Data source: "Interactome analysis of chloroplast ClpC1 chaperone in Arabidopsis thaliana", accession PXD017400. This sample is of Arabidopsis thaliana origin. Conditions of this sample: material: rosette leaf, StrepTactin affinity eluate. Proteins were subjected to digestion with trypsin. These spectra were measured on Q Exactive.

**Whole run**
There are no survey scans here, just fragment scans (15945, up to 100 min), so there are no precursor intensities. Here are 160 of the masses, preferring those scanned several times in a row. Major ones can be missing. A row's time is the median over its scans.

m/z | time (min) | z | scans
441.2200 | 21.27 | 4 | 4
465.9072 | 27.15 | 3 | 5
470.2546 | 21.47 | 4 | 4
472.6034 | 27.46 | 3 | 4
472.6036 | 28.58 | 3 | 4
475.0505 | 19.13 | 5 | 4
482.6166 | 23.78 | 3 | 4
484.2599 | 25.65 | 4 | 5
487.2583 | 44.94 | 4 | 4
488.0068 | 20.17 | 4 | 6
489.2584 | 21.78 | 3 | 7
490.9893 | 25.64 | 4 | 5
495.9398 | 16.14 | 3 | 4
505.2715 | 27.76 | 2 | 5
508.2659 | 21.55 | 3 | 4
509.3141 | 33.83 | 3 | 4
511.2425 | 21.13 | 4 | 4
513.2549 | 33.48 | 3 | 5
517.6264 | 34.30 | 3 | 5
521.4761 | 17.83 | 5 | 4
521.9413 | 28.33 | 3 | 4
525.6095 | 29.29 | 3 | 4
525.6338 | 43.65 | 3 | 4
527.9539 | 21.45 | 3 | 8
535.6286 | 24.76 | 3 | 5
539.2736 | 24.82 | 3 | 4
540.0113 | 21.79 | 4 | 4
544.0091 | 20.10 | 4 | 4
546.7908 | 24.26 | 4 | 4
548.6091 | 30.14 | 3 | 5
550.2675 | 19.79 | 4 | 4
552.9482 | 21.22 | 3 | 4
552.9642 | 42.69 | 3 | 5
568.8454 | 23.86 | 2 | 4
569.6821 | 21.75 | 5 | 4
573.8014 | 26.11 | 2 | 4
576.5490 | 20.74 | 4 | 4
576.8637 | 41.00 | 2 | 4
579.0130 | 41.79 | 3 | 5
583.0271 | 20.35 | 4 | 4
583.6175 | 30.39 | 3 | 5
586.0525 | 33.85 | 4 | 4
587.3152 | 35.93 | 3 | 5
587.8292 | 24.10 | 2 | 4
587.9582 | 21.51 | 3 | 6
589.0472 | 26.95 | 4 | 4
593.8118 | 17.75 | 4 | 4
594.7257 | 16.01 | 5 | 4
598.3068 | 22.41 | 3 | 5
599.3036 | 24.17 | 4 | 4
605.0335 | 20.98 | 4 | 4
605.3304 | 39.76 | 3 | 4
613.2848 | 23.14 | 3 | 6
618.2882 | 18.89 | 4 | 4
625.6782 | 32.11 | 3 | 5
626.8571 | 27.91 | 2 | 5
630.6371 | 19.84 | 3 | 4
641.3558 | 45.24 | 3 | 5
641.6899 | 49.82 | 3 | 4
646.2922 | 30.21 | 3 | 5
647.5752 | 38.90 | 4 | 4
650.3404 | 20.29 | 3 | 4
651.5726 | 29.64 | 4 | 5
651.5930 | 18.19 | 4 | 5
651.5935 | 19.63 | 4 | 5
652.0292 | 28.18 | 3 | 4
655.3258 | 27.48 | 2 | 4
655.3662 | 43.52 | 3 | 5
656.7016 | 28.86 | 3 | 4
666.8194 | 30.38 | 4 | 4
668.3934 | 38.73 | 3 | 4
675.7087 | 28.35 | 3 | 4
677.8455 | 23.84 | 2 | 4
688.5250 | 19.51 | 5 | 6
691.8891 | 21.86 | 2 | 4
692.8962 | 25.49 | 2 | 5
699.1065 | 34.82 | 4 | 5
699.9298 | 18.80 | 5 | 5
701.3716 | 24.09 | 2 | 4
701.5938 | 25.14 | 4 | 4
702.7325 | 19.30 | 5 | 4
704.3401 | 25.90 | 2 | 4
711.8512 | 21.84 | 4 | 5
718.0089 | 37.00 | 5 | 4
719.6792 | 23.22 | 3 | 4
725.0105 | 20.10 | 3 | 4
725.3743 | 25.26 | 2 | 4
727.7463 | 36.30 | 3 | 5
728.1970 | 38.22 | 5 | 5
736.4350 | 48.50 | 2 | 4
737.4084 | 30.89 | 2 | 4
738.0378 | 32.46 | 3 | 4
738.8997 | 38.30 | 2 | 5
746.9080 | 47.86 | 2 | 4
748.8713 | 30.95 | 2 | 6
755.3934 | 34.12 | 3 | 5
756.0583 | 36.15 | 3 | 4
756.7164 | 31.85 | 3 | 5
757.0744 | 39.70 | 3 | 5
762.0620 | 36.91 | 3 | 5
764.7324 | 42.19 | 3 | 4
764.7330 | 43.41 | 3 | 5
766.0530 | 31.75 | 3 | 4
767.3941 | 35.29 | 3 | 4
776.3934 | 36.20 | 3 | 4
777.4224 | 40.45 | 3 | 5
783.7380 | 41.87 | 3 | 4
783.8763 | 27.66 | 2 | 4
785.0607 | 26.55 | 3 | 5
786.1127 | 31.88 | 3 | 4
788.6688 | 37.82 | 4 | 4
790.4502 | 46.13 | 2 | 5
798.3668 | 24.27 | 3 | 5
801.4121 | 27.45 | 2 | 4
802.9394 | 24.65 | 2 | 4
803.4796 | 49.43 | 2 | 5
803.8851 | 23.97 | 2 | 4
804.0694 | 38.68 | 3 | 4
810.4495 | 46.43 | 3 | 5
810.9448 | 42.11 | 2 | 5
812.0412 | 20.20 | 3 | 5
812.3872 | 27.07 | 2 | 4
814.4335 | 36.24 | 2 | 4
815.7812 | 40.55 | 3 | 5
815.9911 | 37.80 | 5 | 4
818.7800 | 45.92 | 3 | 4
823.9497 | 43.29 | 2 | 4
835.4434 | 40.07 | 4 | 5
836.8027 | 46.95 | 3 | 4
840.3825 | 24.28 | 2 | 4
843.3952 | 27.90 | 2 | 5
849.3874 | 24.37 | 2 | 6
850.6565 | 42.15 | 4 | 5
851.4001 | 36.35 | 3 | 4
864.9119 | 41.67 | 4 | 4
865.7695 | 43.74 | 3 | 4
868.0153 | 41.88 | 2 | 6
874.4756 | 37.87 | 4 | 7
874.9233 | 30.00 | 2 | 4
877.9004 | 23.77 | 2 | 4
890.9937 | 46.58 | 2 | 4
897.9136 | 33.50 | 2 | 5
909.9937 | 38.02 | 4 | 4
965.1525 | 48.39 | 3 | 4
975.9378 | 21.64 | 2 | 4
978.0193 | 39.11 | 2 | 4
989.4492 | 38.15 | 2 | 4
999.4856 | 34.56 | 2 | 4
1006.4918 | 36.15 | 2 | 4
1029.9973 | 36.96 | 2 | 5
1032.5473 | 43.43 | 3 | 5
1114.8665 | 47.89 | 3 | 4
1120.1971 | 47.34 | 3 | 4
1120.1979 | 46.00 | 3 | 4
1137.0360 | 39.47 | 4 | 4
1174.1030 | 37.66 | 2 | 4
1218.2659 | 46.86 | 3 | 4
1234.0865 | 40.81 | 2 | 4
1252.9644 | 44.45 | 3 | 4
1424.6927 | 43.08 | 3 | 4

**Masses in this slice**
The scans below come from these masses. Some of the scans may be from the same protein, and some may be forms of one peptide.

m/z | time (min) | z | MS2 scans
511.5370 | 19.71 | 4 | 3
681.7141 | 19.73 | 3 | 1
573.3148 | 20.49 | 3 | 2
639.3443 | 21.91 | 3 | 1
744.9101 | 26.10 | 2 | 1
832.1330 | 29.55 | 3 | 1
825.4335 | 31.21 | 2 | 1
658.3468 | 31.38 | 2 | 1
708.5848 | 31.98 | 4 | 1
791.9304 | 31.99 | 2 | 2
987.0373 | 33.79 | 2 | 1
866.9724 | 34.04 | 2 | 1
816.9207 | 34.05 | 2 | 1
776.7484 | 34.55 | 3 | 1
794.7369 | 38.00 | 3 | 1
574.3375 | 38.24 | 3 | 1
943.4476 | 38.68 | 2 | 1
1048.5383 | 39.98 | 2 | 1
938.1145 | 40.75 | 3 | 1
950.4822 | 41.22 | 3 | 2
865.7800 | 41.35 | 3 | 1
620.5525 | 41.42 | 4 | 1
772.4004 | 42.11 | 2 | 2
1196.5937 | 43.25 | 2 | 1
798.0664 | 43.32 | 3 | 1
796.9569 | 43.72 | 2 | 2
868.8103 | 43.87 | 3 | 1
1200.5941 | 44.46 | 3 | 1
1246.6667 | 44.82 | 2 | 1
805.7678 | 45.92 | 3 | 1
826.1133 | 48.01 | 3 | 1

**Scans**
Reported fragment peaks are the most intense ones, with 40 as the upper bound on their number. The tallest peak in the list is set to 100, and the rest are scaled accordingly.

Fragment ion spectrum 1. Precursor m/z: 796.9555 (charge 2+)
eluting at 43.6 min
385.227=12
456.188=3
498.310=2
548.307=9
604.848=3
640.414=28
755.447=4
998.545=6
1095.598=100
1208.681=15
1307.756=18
Interpretation: WVVLPGWDPVVAVR
Estimated probability: 90%
Alternatives: none in contention
Protein: Rubisco accumulation factor 1.1, chloroplastic (RAF1.1, Q9LKR8)
Annotation:
385.23 → b3
456.19 → internal-PGWD
498.31 → b4
548.31 → y10++
604.85 → y11++
640.41 → y6
755.45 → y7
998.55 → y9
1095.60 → y10
1208.68 → y11
1307.76 → y12

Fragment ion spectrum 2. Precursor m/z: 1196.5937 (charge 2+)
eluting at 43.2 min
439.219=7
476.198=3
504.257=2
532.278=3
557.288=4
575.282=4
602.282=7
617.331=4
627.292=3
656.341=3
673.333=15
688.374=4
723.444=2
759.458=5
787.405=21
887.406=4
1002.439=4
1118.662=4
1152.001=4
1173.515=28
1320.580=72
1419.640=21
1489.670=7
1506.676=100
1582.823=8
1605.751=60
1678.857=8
Interpretation: VVITGM[Oxidation]GLVSVFGNDVDAYYEK
Estimated probability: 90%
Alternatives: none in contention
Protein: 3-oxoacyl-[acyl-carrier-protein] synthase I, chloroplastic (KAS1, P52410)
Annotation:
439.22 → y3
602.28 → y4
617.33 → b6
656.34 → b7-H2O
723.44 → b8-CH4SO
887.41 → y7
1002.44 → y8
1173.52 → y10
1320.58 → y11
1419.64 → y12
1489.67 → y13-NH3
1506.68 → y13
1605.75 → y14

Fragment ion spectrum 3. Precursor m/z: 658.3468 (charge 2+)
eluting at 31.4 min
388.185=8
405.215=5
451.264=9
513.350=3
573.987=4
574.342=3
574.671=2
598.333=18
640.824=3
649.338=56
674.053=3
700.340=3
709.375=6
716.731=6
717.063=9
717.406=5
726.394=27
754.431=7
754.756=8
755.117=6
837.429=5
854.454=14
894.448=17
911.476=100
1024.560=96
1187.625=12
Interpretation: QYLGQQFYLR
Estimated probability: 99%
Alternatives: none in contention
Protein: At4g22010 (SKS4, O65449)
Annotation:
388.19 → b3-NH3
405.22 → b3
451.26 → y3
598.33 → y4
649.34 → p-H2O++
700.34 → b6-H2O
709.38 → y5-NH3
726.39 → y5
837.43 → y6-NH3
854.45 → y6
894.45 → y7-NH3
911.48 → y7
1024.56 → y8
1187.63 → y9

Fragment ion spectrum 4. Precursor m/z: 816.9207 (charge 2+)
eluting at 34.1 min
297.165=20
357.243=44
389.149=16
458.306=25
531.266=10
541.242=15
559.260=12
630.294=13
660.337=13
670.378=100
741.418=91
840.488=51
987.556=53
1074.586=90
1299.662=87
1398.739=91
Interpretation: YAVN[Ammonia-loss]GASFVAPDTPLK
Estimated probability: 70%
Alternatives: none in contention
Protein: At4g22010 (SKS4, O65449), if the peptide is right
Annotation:
458.31 → y4
541.24 → b6-H2O
559.26 → b6
670.38 → y6
741.42 → y7
840.49 → y8
987.56 → y9
1074.59 → y10
1299.66 → y13
1398.74 → y14

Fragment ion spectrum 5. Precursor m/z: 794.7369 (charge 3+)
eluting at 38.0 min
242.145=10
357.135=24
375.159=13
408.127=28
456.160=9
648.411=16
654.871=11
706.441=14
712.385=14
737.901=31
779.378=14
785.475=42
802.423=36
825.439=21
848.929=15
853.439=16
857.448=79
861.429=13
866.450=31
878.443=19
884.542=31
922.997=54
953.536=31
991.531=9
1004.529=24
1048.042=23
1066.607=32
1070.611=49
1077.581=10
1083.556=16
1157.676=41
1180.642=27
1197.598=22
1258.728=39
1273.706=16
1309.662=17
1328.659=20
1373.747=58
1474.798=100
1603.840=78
Interpretation: DTASYLQETDTSSVVHQIIFK
Estimated probability: 99%
Alternatives: none in contention
Protein: UDP-glycosyltransferase 86A2 (UGT86A2, Q9ZUV0)
Annotation:
648.41 → y5
737.90 → y13++
785.48 → y6
802.42 → y14++
857.45 → y15-H2O++
866.45 → y15++
884.54 → y7
923.00 → y16++
1004.53 → y17++
1048.04 → y18++
1083.56 → y19++
1157.68 → y10
1258.73 → y11
1373.75 → y12
1474.80 → y13
1603.84 → y14

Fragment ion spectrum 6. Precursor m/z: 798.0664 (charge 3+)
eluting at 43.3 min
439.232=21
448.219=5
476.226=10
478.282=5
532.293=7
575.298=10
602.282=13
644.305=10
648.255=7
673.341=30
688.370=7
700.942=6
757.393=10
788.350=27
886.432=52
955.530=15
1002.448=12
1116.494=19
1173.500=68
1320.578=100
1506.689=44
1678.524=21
Same neutral mass as scan 2, at another charge and at about the same time. Shared peaks include scan 2's y4, y8, y10, y11 and y13.
Interpretation: VVITGM[Oxidation]GLVSVFGNDVDAYYEK
Estimated probability: 90%
Alternatives: none in contention
Protein: 3-oxoacyl-[acyl-carrier-protein] synthase I, chloroplastic (KAS1, P52410)
Annotation:
602.28 → y4
788.35 → y6
955.53 → b10-H2O
1002.45 → y8
1116.49 → y9
1173.50 → y10
1320.58 → y11
1506.69 → y13

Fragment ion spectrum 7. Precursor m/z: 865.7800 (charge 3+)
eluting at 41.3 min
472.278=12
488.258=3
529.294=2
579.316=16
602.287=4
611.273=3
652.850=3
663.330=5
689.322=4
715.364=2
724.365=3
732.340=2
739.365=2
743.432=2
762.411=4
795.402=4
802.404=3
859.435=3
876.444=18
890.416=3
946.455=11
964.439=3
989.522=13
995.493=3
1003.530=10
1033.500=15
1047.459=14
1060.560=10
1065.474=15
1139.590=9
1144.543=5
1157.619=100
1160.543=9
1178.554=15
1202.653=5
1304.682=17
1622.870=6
Interpretation: no confident match

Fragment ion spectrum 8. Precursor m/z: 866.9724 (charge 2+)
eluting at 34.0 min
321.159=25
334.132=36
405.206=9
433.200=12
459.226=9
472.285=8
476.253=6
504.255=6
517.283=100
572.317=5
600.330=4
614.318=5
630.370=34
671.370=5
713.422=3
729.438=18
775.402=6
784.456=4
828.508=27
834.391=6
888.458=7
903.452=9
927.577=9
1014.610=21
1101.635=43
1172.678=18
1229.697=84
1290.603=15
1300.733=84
Interpretation: FGEVAGASSVVVLPVC[Propionamide]K
Estimated probability: 75%
Alternatives: none in contention
Protein: Rubisco accumulation factor 1.1, chloroplastic (RAF1.1, Q9LKR8), if the peptide is right
Annotation:
321.16 → y2
476.25 → a5
504.26 → b5
517.28 → y4
630.37 → y5
729.44 → y6
828.51 → y7
927.58 → y8
1014.61 → y9
1101.64 → y10
1172.68 → y11
1229.70 → y12
1300.73 → y13

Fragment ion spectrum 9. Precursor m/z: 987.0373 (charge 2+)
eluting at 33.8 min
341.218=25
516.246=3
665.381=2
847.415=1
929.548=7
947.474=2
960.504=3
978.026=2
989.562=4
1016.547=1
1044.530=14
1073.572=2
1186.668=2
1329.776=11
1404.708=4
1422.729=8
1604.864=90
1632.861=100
Interpretation: [Gln->pyro-Glu]-QQLYQPFRPPPSPIPPK
Estimated probability: 90%
Alternatives: none in contention
Protein: Rubisco accumulation factor 1.1, chloroplastic (RAF1.1, Q9LKR8)
Annotation:
341.22 → y3
516.25 → b4
665.38 → y12++
929.55 → y9
978.03 → p-H2O++
1044.53 → b8
1329.78 → y12
1404.71 → b12-H2O
1422.73 → b12
1604.86 → a14
1632.86 → b14

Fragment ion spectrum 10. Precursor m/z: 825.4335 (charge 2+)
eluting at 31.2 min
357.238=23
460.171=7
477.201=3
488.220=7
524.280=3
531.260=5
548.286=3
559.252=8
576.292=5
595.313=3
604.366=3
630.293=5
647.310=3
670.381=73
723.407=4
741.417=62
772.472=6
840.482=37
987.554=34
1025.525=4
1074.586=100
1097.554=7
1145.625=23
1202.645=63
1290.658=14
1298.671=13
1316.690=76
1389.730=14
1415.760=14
Interpretation: YAVNGASFVAPDTPLK
Estimated probability: 99%
Alternatives: none in contention
Protein: At4g22010 (SKS4, O65449)
Annotation:
488.22 → b5-NH3
559.25 → b6-NH3
670.38 → y6
723.41 → y7-H2O
741.42 → y7
840.48 → y8
987.55 → y9
1074.59 → y10
1145.63 → y11
1202.65 → y12
1298.67 → y13-H2O
1316.69 → y13
1415.76 → y14

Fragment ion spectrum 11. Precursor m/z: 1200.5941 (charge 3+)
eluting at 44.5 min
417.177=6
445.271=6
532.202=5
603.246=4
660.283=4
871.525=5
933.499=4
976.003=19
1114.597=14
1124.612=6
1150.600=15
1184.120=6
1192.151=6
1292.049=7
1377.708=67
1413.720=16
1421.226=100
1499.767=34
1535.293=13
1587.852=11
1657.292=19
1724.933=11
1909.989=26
Interpretation: C[Carbamidomethyl]LE[Methyl]DAGVSPEEVNYINAHATSTLAGDLAEINAIK
Estimated probability: 35%
Alternatives: none in contention
Protein: 3-oxoacyl-[acyl-carrier-protein] synthase I, chloroplastic (KAS1, P52410), if the peptide is right
Annotation:
417.18 → b3
445.27 → y4
532.20 → b4
603.25 → b5
871.53 → y8
1114.60 → y11
1150.60 → y22++
1377.71 → y26++
1421.23 → y27++
1499.77 → y15-NH3
1587.85 → y16
1724.93 → y17
1909.99 → y19

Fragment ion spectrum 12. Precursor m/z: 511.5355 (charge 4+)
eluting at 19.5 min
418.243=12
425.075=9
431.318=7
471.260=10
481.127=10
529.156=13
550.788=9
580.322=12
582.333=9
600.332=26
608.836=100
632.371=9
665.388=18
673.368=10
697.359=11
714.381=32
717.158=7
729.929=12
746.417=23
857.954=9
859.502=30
Interpretation: KALESANLGGDKLNTIDKR
Estimated probability: 99%
Alternatives: none in contention
Protein: 3-oxoacyl-[acyl-carrier-protein] synthase I, chloroplastic (KAS1, P52410)
Annotation:
418.24 → y3
471.26 → b10++
580.32 → y10++
582.33 → b6-H2O
600.33 → b6
608.84 → y11++
632.37 → y5
665.39 → y12++
697.36 → b7-NH3
714.38 → b7
746.42 → y6
859.50 → y7

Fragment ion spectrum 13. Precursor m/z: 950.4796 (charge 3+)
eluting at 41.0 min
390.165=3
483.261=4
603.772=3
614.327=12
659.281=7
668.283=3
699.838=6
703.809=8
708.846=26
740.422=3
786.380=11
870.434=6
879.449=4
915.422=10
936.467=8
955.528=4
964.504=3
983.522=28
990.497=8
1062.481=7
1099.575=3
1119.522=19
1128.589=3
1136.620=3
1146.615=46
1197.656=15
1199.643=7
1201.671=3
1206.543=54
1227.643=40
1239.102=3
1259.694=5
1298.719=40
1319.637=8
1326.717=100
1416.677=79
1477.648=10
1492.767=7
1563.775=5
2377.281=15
Interpretation: RGEADMM[Oxidation]IAGGTEAAIIPIGLGGFVAC[Carbamidomethyl]R
Estimated probability: 50%
Alternatives: RGEADM[Oxidation]MIAGGTEAAIIPIGLGGFVAC[Carbamidomethyl]R (confidence 35%)
Positional isomers that this scan does not fully resolve.
Protein: 3-oxoacyl-[acyl-carrier-protein] synthase I, chloroplastic (KAS1, P52410)
Annotation (best match):
603.77 → b12++
659.28 → b13-H2O++
668.28 → b13++
703.81 → b14++
879.45 → y8
936.47 → y9
1146.62 → y11
1206.54 → b12
1259.69 → y12
1477.65 → b15

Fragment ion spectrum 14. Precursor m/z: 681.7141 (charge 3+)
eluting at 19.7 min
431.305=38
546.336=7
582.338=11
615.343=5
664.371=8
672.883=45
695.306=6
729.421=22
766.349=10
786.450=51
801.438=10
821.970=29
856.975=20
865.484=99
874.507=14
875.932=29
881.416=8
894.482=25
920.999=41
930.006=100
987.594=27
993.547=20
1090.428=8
Interpretation: ALESANLGGDKLNTIDKRK
Estimated probability: 99%
Alternatives: none in contention
Protein: 3-oxoacyl-[acyl-carrier-protein] synthase I, chloroplastic (KAS1, P52410)
Annotation:
431.31 → y3
546.34 → y4
664.37 → y12-NH3++
672.88 → y12++
729.42 → y13++
786.45 → y14++
821.97 → y15++
856.98 → y16-NH3++
865.48 → y16++
874.51 → y7
921.00 → y17-H2O++
930.01 → y17++
987.59 → y8

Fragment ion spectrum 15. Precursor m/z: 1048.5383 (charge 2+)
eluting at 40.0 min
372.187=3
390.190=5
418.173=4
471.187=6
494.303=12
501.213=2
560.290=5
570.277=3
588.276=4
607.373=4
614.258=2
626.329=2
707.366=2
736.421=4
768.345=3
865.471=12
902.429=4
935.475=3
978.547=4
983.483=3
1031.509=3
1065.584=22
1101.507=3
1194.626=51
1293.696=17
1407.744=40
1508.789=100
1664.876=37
Interpretation: AVTC[Carbamidomethyl]GVTNVESIEELSFIK
Estimated probability: 99%
Alternatives: none in contention
Protein: Aspartokinase 2, chloroplastic (AK2, O23653)
Annotation:
372.19 → internal-GVTN
418.17 → internal-VTC[Carbamidomethyl]G
494.30 → y4
560.29 → a6
570.28 → b6-H2O
588.28 → b6
607.37 → y5
736.42 → y6
865.47 → y7
902.43 → b9
978.55 → y8
1065.58 → y9
1101.51 → b11-NH3
1194.63 → y10
1293.70 → y11
1407.74 → y12
1508.79 → y13
1664.88 → y15

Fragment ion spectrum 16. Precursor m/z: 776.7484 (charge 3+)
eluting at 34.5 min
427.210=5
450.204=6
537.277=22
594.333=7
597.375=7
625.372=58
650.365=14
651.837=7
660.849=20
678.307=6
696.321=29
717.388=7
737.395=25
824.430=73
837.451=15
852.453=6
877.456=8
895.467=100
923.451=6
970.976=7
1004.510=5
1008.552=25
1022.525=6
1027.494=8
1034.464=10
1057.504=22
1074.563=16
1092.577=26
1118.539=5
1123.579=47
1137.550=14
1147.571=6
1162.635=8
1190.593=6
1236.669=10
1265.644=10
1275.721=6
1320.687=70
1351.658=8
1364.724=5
Interpretation: KGVSGPVPN[Deamidated]GPTLDIASSLYQAR
Estimated probability: 95%
Alternatives: none in contention
Protein: At4g22010 (SKS4, O65449)
Annotation:
537.28 → y4
594.33 → b13-H2O++
597.38 → a7
625.37 → b7
650.37 → y5
651.84 → b14-H2O++
660.85 → b14++
717.39 → b15++
737.40 → y6
824.43 → y7
837.45 → b9
895.47 → y8
1008.55 → y9
1022.53 → y20++
1074.56 → b12-H2O
1092.58 → b12
1123.58 → y10
1236.67 → y11
1320.69 → b14

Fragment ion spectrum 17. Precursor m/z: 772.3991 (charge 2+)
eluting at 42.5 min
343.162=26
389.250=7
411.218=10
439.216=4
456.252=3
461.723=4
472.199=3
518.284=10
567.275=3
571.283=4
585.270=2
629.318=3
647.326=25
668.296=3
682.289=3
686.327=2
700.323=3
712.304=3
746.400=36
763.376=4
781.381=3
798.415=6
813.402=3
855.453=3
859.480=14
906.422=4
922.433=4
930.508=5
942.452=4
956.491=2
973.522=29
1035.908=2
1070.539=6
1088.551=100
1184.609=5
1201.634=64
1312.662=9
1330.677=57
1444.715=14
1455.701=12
Interpretation: VNELDNLVEELEK
Estimated probability: 99%
Alternatives: none in contention
Protein: Aspartokinase 2, chloroplastic (AK2, O23653)
Annotation:
343.16 → b3
439.22 → b4-NH3
518.28 → y4
629.32 → y5-H2O
647.33 → y5
668.30 → b6-NH3
746.40 → y6
781.38 → b7-NH3
859.48 → y7
956.49 → y8-NH3
973.52 → y8
1070.54 → y9-H2O
1088.55 → y9
1184.61 → y10-NH3
1201.63 → y10
1312.66 → y11-H2O
1330.68 → y11
1444.72 → y12

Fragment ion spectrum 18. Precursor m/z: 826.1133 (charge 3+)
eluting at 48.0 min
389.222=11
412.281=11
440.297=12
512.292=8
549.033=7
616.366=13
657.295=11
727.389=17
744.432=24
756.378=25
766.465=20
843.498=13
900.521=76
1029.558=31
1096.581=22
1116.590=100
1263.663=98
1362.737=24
Interpretation: AGVLVGTGMGGLTVFSEGVQNLIEK
Estimated probability: 90%
Alternatives: none in contention
Protein: 3-oxoacyl-[acyl-carrier-protein] synthase I, chloroplastic (KAS1, P52410)
Annotation:
616.37 → y5
727.39 → y6-NH3
744.43 → y6
843.50 → y7
900.52 → y8
1029.56 → y9
1096.58 → b13-H2O
1116.59 → y10
1263.66 → y11
1362.74 → y12

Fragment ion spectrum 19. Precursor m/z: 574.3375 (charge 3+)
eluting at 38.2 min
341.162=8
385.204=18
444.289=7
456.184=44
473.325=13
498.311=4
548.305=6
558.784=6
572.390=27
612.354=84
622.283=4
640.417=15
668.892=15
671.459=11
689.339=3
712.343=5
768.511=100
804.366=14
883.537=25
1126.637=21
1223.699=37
Compared with scan 1, this peptide measures about 128.09 Da heavier. The peaks in common include scan 1's b4. Moved by the same mass, divided by the ion's charge: that scan's y6 to 768.51 (y7 here), y7 to 883.54 (y8 here), y9 to 1126.64 (y10 here), y10 to 1223.70 (y11 here), y10++ to 612.35 (y11++ here).
Interpretation: WVVLPGWDPVVAVRK
Estimated probability: 99%
Alternatives: none in contention
Protein: Rubisco accumulation factor 1.1, chloroplastic (RAF1.1, Q9LKR8)
Annotation:
341.16 → internal-PGW
473.33 → y4
498.31 → b4
572.39 → y5
612.35 → y11++
668.89 → y12++
671.46 → y6
768.51 → y7
883.54 → y8
1126.64 → y10
1223.70 → y11

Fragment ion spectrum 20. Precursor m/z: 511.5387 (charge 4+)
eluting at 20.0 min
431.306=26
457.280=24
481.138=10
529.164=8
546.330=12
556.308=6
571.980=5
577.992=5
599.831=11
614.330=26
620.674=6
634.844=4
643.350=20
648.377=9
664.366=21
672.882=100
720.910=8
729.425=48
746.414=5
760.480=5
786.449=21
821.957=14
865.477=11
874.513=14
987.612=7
Same neutral mass as scan 14, in a different charge state and at about the same time. Shared peaks include scan 14's y4, y7, y8, y12++, y13++, y14++, y15++ and y16++.
Interpretation: ALESANLGGDKLNTIDKRK
Estimated probability: 99%
Alternatives: none in contention
Protein: 3-oxoacyl-[acyl-carrier-protein] synthase I, chloroplastic (KAS1, P52410)
Annotation:
431.31 → y3
457.28 → internal-KLNT
546.33 → y4
664.37 → y12-NH3++
672.88 → y12++
720.91 → y13-NH3++
729.43 → y13++
760.48 → y6
786.45 → y14++
821.96 → y15++
865.48 → y16++
874.51 → y7
987.61 → y8

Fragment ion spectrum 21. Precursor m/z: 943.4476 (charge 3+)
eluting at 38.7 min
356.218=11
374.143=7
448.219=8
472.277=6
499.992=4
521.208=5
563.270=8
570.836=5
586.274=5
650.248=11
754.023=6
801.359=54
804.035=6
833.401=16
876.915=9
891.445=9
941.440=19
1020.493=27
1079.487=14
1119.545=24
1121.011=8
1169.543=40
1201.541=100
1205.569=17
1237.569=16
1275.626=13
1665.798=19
Interpretation: LLEAPM[Oxidation]EFESGGEFGVVEAEKDWSR
Estimated probability: 90%
Alternatives: none in contention
Protein: Rubisco accumulation factor 1.1, chloroplastic (RAF1.1, Q9LKR8)
Annotation:
356.22 → b3
521.21 → internal-PM[Oxidation]EF
650.25 → internal-PM[Oxidation]EFE
833.40 → y15++
876.92 → y16++
891.45 → y7
941.44 → y17++
1020.49 → y8
1079.49 → y19++
1119.55 → y9
1169.54 → y21-CH4SO++
1201.54 → y21++
1275.63 → y11
1665.80 → y15

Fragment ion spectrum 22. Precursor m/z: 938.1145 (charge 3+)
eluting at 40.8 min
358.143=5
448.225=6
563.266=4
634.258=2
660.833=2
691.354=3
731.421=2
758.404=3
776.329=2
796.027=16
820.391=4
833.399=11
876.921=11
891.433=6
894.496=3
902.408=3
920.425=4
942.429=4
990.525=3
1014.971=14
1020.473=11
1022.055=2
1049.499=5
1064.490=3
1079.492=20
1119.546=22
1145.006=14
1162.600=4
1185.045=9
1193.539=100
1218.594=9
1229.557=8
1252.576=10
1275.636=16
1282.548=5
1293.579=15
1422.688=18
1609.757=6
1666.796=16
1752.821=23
Against scan 21, the neutral mass is about 16.00 Da lighter. The peaks in common include scan 21's y7, y8, y9, y11, y15++, y16++ and y19++. Moved by the same mass, divided by the ion's charge: that scan's y21++ to 1193.54.
Interpretation: LLEAPMEFESGGEFGVVEAEKDWSR
Estimated probability: 99%
Alternatives: none in contention
Protein: Rubisco accumulation factor 1.1, chloroplastic (RAF1.1, Q9LKR8)
Annotation:
358.14 → internal-PME
634.26 → internal-PMEFE
691.35 → y5
820.39 → y6
833.40 → y15++
876.92 → y16++
891.43 → y7
1014.97 → y18++
1020.47 → y8
1079.49 → y19++
1119.55 → y9
1145.01 → y20++
1193.54 → y21++
1275.64 → y11
1293.58 → y23++
1752.82 → y16

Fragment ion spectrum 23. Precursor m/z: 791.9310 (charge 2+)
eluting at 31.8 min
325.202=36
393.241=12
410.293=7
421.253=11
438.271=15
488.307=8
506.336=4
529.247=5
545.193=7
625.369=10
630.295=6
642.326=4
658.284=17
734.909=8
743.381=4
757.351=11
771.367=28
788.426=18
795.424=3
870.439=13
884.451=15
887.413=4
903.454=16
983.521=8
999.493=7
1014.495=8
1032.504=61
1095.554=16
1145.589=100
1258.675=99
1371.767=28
Interpretation: [Carbamidomethyl]-GPILLEDYHLVEK
Estimated probability: 80%
Alternatives: none in contention
Protein: Catalase-2 (CAT2, P25819), if the peptide is right
Annotation:
438.27 → b4
488.31 → y4
625.37 → y5
734.91 → y12++
788.43 → y6
795.42 → b7
903.45 → y7
1014.50 → y8-H2O
1032.50 → y8
1095.55 → b9
1145.59 → y9
1258.68 → y10
1371.77 → y11

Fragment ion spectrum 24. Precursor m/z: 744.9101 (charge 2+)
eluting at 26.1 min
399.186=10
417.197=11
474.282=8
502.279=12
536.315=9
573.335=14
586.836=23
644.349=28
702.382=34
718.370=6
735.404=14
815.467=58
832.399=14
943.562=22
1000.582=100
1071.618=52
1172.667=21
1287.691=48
Interpretation: SLDTAGKIEVLADR via the M+1 peak
Estimated probability: 99%
Alternatives: none in contention
Protein: Rubisco accumulation factor 1.1, chloroplastic (RAF1.1, Q9LKR8)
Annotation:
399.19 → b4-H2O
417.20 → b4
536.32 → y10++
573.34 → y5
586.84 → y11++
644.35 → y12++
702.38 → y6
735.40 → p-H2O++
815.47 → y7
943.56 → y8
1000.58 → y9
1071.62 → y10
1172.67 → y11
1287.69 → y12

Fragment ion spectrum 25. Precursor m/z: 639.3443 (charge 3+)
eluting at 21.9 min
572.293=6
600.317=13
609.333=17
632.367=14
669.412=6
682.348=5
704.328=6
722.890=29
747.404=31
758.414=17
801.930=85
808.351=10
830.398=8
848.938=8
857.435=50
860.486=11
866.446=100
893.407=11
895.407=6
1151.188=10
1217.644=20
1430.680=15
Compared with scan 14, this peptide measures about 127.11 Da lighter. Moved by the same mass, divided by the ion's charge: scan 14's y7 to 747.40 (y6 here), y8 to 860.49 (y7 here), y12++ to 609.33 (y11++ here), y14++ to 722.89 (y13++ here), y15++ to 758.41 (y14++ here).
Interpretation: ALESANLGGDKLN[Deamidated]TIDKR
Estimated probability: 90%
Alternatives: none in contention
Protein: 3-oxoacyl-[acyl-carrier-protein] synthase I, chloroplastic (KAS1, P52410)
Annotation:
572.29 → y10-NH3++
600.32 → y11-H2O++
609.33 → y11++
632.37 → y5
682.35 → b7-NH3
722.89 → y13++
747.40 → y6
758.41 → y14++
801.93 → y15++
857.44 → y16-H2O++
860.49 → y7
866.45 → y16++
1217.64 → y11

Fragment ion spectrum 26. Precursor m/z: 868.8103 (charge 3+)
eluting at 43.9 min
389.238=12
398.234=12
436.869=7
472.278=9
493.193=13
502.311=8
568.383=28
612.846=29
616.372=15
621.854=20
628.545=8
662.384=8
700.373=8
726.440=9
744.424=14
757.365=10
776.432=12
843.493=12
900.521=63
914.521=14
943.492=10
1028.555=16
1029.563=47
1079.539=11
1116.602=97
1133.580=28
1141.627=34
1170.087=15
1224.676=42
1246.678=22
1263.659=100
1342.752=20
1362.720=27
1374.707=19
Against scan 18, the neutral mass is about 128.09 Da heavier. The peaks in common include that scan's y5, y6, y7, y8, y9, y10, y11 and y12.
Interpretation: KAGVLVGTGMGGLTVFSEGVQNLIEK
Estimated probability: 99%
Alternatives: none in contention
Protein: 3-oxoacyl-[acyl-carrier-protein] synthase I, chloroplastic (KAS1, P52410)
Annotation:
389.24 → y3
568.38 → b6
612.85 → b14-H2O++
616.37 → y5
621.85 → b14++
662.38 → b15-H2O++
726.44 → b8
744.42 → y6
843.49 → y7
900.52 → y8
914.52 → b10
1028.56 → b12
1029.56 → y9
1116.60 → y10
1141.63 → b13
1224.68 → b14-H2O
1263.66 → y11
1362.72 → y12

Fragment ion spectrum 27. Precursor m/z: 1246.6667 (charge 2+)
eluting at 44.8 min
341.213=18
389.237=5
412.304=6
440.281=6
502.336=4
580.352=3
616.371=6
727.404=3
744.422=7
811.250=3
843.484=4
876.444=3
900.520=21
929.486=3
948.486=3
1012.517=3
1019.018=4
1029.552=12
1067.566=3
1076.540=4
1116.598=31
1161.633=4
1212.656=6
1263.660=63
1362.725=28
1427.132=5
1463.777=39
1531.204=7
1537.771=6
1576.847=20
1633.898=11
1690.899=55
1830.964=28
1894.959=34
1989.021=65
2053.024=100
Compared with scan 18, this peptide measures about 16.00 Da heavier. Recurring here: scan 18's y5, y6, y7, y8, y10, y11 and y12.
Interpretation: AGVLVGTGM[Oxidation]GGLTVFSEGVQNLIEK
Estimated probability: 99%
Alternatives: none in contention
Protein: 3-oxoacyl-[acyl-carrier-protein] synthase I, chloroplastic (KAS1, P52410)
Annotation:
341.21 → b4
389.24 → y3
440.28 → b5
580.35 → b7-H2O
616.37 → y5
727.40 → y6-NH3
744.42 → y6
843.48 → y7
900.52 → y8
1012.52 → y9-NH3
1029.55 → b12
1067.57 → y21-H2O++
1076.54 → y21++
1116.60 → y10
1263.66 → y11
1362.73 → y12
1463.78 → b16
1576.85 → y14
1633.90 → y15
1690.90 → y16
1830.96 → y18-CH4SO
1894.96 → y18
1989.02 → y20-CH4SO
2053.02 → y20

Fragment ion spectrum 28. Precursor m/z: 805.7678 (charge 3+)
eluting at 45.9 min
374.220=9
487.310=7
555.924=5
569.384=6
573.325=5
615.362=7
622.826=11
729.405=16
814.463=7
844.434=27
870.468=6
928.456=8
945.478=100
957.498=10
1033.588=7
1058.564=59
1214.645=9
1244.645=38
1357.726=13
Interpretation: TSVSGLEKELEALITDNQIQAR
Estimated probability: 90%
Alternatives: none in contention
Protein: COP9 signalosome complex subunit 1 (CSN1, P45432)
Annotation:
374.22 → y3
615.36 → y5
622.83 → b12++
729.41 → y6
844.43 → y7
928.46 → y8-NH3
945.48 → y8
1058.56 → y9
1244.65 → b12
1357.73 → b13

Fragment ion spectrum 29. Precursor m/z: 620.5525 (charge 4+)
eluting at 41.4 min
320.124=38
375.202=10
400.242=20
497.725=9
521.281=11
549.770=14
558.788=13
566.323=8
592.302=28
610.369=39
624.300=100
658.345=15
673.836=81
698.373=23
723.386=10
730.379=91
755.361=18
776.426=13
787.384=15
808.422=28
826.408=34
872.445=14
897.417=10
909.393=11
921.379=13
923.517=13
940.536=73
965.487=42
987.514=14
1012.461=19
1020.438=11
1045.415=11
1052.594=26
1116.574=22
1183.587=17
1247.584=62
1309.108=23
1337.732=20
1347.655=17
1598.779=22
Interpretation: DGFVMGEGAGVLVMESLEHAM[Oxidation]KR
Estimated probability: 99%
Alternatives: none in contention
Protein: 3-oxoacyl-[acyl-carrier-protein] synthase I, chloroplastic (KAS1, P52410)
Annotation:
320.12 → b3
521.28 → y4
549.77 → y9-H2O++
558.79 → y9++
592.30 → y10-CH4SO++
624.30 → y10++
658.35 → y5
673.84 → y11++
698.37 → y12-CH4SO++
723.39 → y6-CH4SO
730.38 → y12++
776.43 → y14-CH4SO++
787.38 → y6
808.42 → y14++
872.45 → y16++
921.38 → b10
965.49 → y18++
987.51 → y8
1020.44 → b11
1183.59 → y10-CH4SO
1247.58 → y10
1598.78 → y14-NH3

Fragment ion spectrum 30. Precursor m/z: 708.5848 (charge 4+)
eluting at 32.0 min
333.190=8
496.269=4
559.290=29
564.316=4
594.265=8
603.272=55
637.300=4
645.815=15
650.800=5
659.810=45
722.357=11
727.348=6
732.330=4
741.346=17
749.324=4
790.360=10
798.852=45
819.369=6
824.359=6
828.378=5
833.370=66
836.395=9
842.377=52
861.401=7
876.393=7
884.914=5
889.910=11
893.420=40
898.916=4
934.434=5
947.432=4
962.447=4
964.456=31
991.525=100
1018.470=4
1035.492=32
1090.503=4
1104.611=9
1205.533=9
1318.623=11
Interpretation: VGGTNHSHATQDLYDSIAAGNYPEWK
Estimated probability: 99%
Alternatives: none in contention
Protein: Catalase-2 (CAT2, P25819)
Annotation:
333.19 → y2
559.29 → y4
594.27 → b12-H2O++
603.27 → b12++
650.80 → b13-H2O++
659.81 → b13++
722.36 → y5
732.33 → b14-H2O++
741.35 → b14++
790.36 → b8
798.85 → b15++
819.37 → y6-NH3
833.37 → b16-H2O++
836.40 → y6
842.38 → b16++
861.40 → b9
876.39 → y7-NH3
889.91 → b17-H2O++
893.42 → y7
898.92 → b17++
934.43 → b18++
947.43 → y8-NH3
962.45 → b10
964.46 → y8
1018.47 → y9-NH3
1035.49 → y9
1090.50 → b11
1205.53 → b12
1318.62 → b13

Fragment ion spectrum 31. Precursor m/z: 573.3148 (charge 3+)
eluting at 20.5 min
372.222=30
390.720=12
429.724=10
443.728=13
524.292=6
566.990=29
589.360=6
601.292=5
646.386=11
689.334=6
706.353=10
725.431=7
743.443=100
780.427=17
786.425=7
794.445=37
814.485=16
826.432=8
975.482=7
Interpretation: VKNSYNPTAPGTVITR
Estimated probability: 90%
Alternatives: none in contention
Protein: Aspartokinase 2, chloroplastic (AK2, O23653) (or a close relative)
Annotation:
372.22 → y7++
443.73 → b8-H2O++
589.36 → y5
646.39 → y6
689.33 → b6-NH3
706.35 → b6
725.43 → y7-H2O
743.44 → y7
814.49 → y8
975.48 → b9

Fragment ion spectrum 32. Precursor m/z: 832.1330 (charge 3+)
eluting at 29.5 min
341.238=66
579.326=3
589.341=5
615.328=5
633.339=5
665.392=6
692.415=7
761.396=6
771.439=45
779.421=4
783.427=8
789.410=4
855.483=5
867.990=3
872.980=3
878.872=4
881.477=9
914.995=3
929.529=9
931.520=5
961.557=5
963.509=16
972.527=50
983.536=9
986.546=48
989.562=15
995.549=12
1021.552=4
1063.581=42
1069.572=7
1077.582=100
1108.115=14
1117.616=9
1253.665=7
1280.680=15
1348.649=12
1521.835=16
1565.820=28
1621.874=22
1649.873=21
Against scan 9, the neutral mass is about 521.32 Da heavier. Shared peaks include scan 9's y9 and y12++. Shifted by that mass: scan 9's b8 to 1565.82 (b13 here).
Interpretation: [Gln->pyro-Glu]-QAPPKQQLYQPFRPPPSPIPPK
Estimated probability: 90%
Alternatives: none in contention
Protein: Rubisco accumulation factor 1.1, chloroplastic (RAF1.1, Q9LKR8)
Annotation:
579.33 → internal-PPKQQ
615.33 → b6-H2O
633.34 → b6
665.39 → y12++
692.42 → internal-PPKQQL
761.40 → b7
771.44 → y20+++
783.43 → b13++
929.53 → y9
931.52 → y16++
963.51 → b17-H2O++
972.53 → b17++
986.55 → y17-H2O++
995.55 → y17++
1077.58 → b19++
1108.12 → y19++
1565.82 → b13

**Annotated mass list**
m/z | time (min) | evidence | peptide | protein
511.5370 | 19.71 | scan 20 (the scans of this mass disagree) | ALESANLGGDKLNTIDKRK | KAS1
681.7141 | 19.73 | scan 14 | ALESANLGGDKLNTIDKRK | KAS1
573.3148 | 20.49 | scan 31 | VKNSYNPTAPGTVITR | AK2 (or a close relative)
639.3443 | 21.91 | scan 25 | ALESANLGGDKLN[Deamidated]TIDKR | KAS1
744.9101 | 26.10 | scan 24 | SLDTAGKIEVLADR via the M+1 peak | RAF1.1
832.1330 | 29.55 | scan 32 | [Gln->pyro-Glu]-QAPPKQQLYQPFRPPPSPIPPK | RAF1.1
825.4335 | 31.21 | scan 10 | YAVNGASFVAPDTPLK | SKS4
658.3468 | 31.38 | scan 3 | QYLGQQFYLR | SKS4
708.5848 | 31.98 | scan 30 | VGGTNHSHATQDLYDSIAAGNYPEWK | CAT2
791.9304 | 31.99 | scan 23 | [Carbamidomethyl]-GPILLEDYHLVEK (uncertain) | CAT2, if the peptide is right
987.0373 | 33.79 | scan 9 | [Gln->pyro-Glu]-QQLYQPFRPPPSPIPPK | RAF1.1
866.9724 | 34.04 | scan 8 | FGEVAGASSVVVLPVC[Propionamide]K (uncertain) | RAF1.1, if the peptide is right
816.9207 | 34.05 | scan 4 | YAVN[Ammonia-loss]GASFVAPDTPLK (uncertain) | SKS4, if the peptide is right
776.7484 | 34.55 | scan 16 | KGVSGPVPN[Deamidated]GPTLDIASSLYQAR | SKS4
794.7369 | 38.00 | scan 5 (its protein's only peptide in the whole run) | DTASYLQETDTSSVVHQIIFK | UGT86A2 (rests on one peptide)
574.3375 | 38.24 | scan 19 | WVVLPGWDPVVAVRK | RAF1.1
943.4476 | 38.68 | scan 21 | LLEAPM[Oxidation]EFESGGEFGVVEAEKDWSR | RAF1.1
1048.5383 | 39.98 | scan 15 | AVTC[Carbamidomethyl]GVTNVESIEELSFIK | AK2
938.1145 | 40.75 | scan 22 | LLEAPMEFESGGEFGVVEAEKDWSR | RAF1.1
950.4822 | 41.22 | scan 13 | RGEADMM[Oxidation]IAGGTEAAIIPIGLGGFVAC[Carbamidomethyl]R (site uncertain) | KAS1
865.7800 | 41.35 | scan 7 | unknown | -
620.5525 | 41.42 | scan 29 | DGFVMGEGAGVLVMESLEHAM[Oxidation]KR | KAS1
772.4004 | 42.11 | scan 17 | VNELDNLVEELEK | AK2
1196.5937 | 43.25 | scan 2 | VVITGM[Oxidation]GLVSVFGNDVDAYYEK | KAS1
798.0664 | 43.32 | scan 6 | VVITGM[Oxidation]GLVSVFGNDVDAYYEK | KAS1
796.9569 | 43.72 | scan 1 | WVVLPGWDPVVAVR | RAF1.1
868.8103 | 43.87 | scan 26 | KAGVLVGTGMGGLTVFSEGVQNLIEK | KAS1
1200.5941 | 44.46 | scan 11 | C[Carbamidomethyl]LE[Methyl]DAGVSPEEVNYINAHATSTLAGDLAEINAIK (only a guess) | KAS1, if the peptide is right
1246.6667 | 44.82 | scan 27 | AGVLVGTGM[Oxidation]GGLTVFSEGVQNLIEK | KAS1
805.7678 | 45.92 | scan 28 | TSVSGLEKELEALITDNQIQAR | CSN1
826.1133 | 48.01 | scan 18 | AGVLVGTGMGGLTVFSEGVQNLIEK | KAS1

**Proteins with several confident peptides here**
- Scans 1, 9, 19, 21, 22, 24 and 32: 6 peptides of Rubisco accumulation factor 1.1, chloroplastic (RAF1.1, Q9LKR8). These scans cover residues 47-68, 71-84 and 304-343 of its 434 residues. Scan 8 may belong here too.
- Scans 2, 6, 12, 13, 14, 18, 20, 25, 26, 27 and 29: 8 peptides of 3-oxoacyl-[acyl-carrier-protein] synthase I, chloroplastic (KAS1, P52410). These scans cover residues 63-84, 141-185, 240-267 and 288-310 of its 473 residues. Scan 11 may belong here too.
- Scans 3, 10 and 16: 3 peptides of At4g22010 (SKS4, O65449). These scans cover residues 297-319, 364-379 and 500-509 of its 541 residues. Scan 4 may belong here too.
- Scans 15, 17 and 31: 3 peptides of Aspartokinase 2, chloroplastic (AK2, O23653). These scans cover residues 135-153, 363-378 and 455-467 of its 544 residues. 1 of the peptides could also come from a close relative.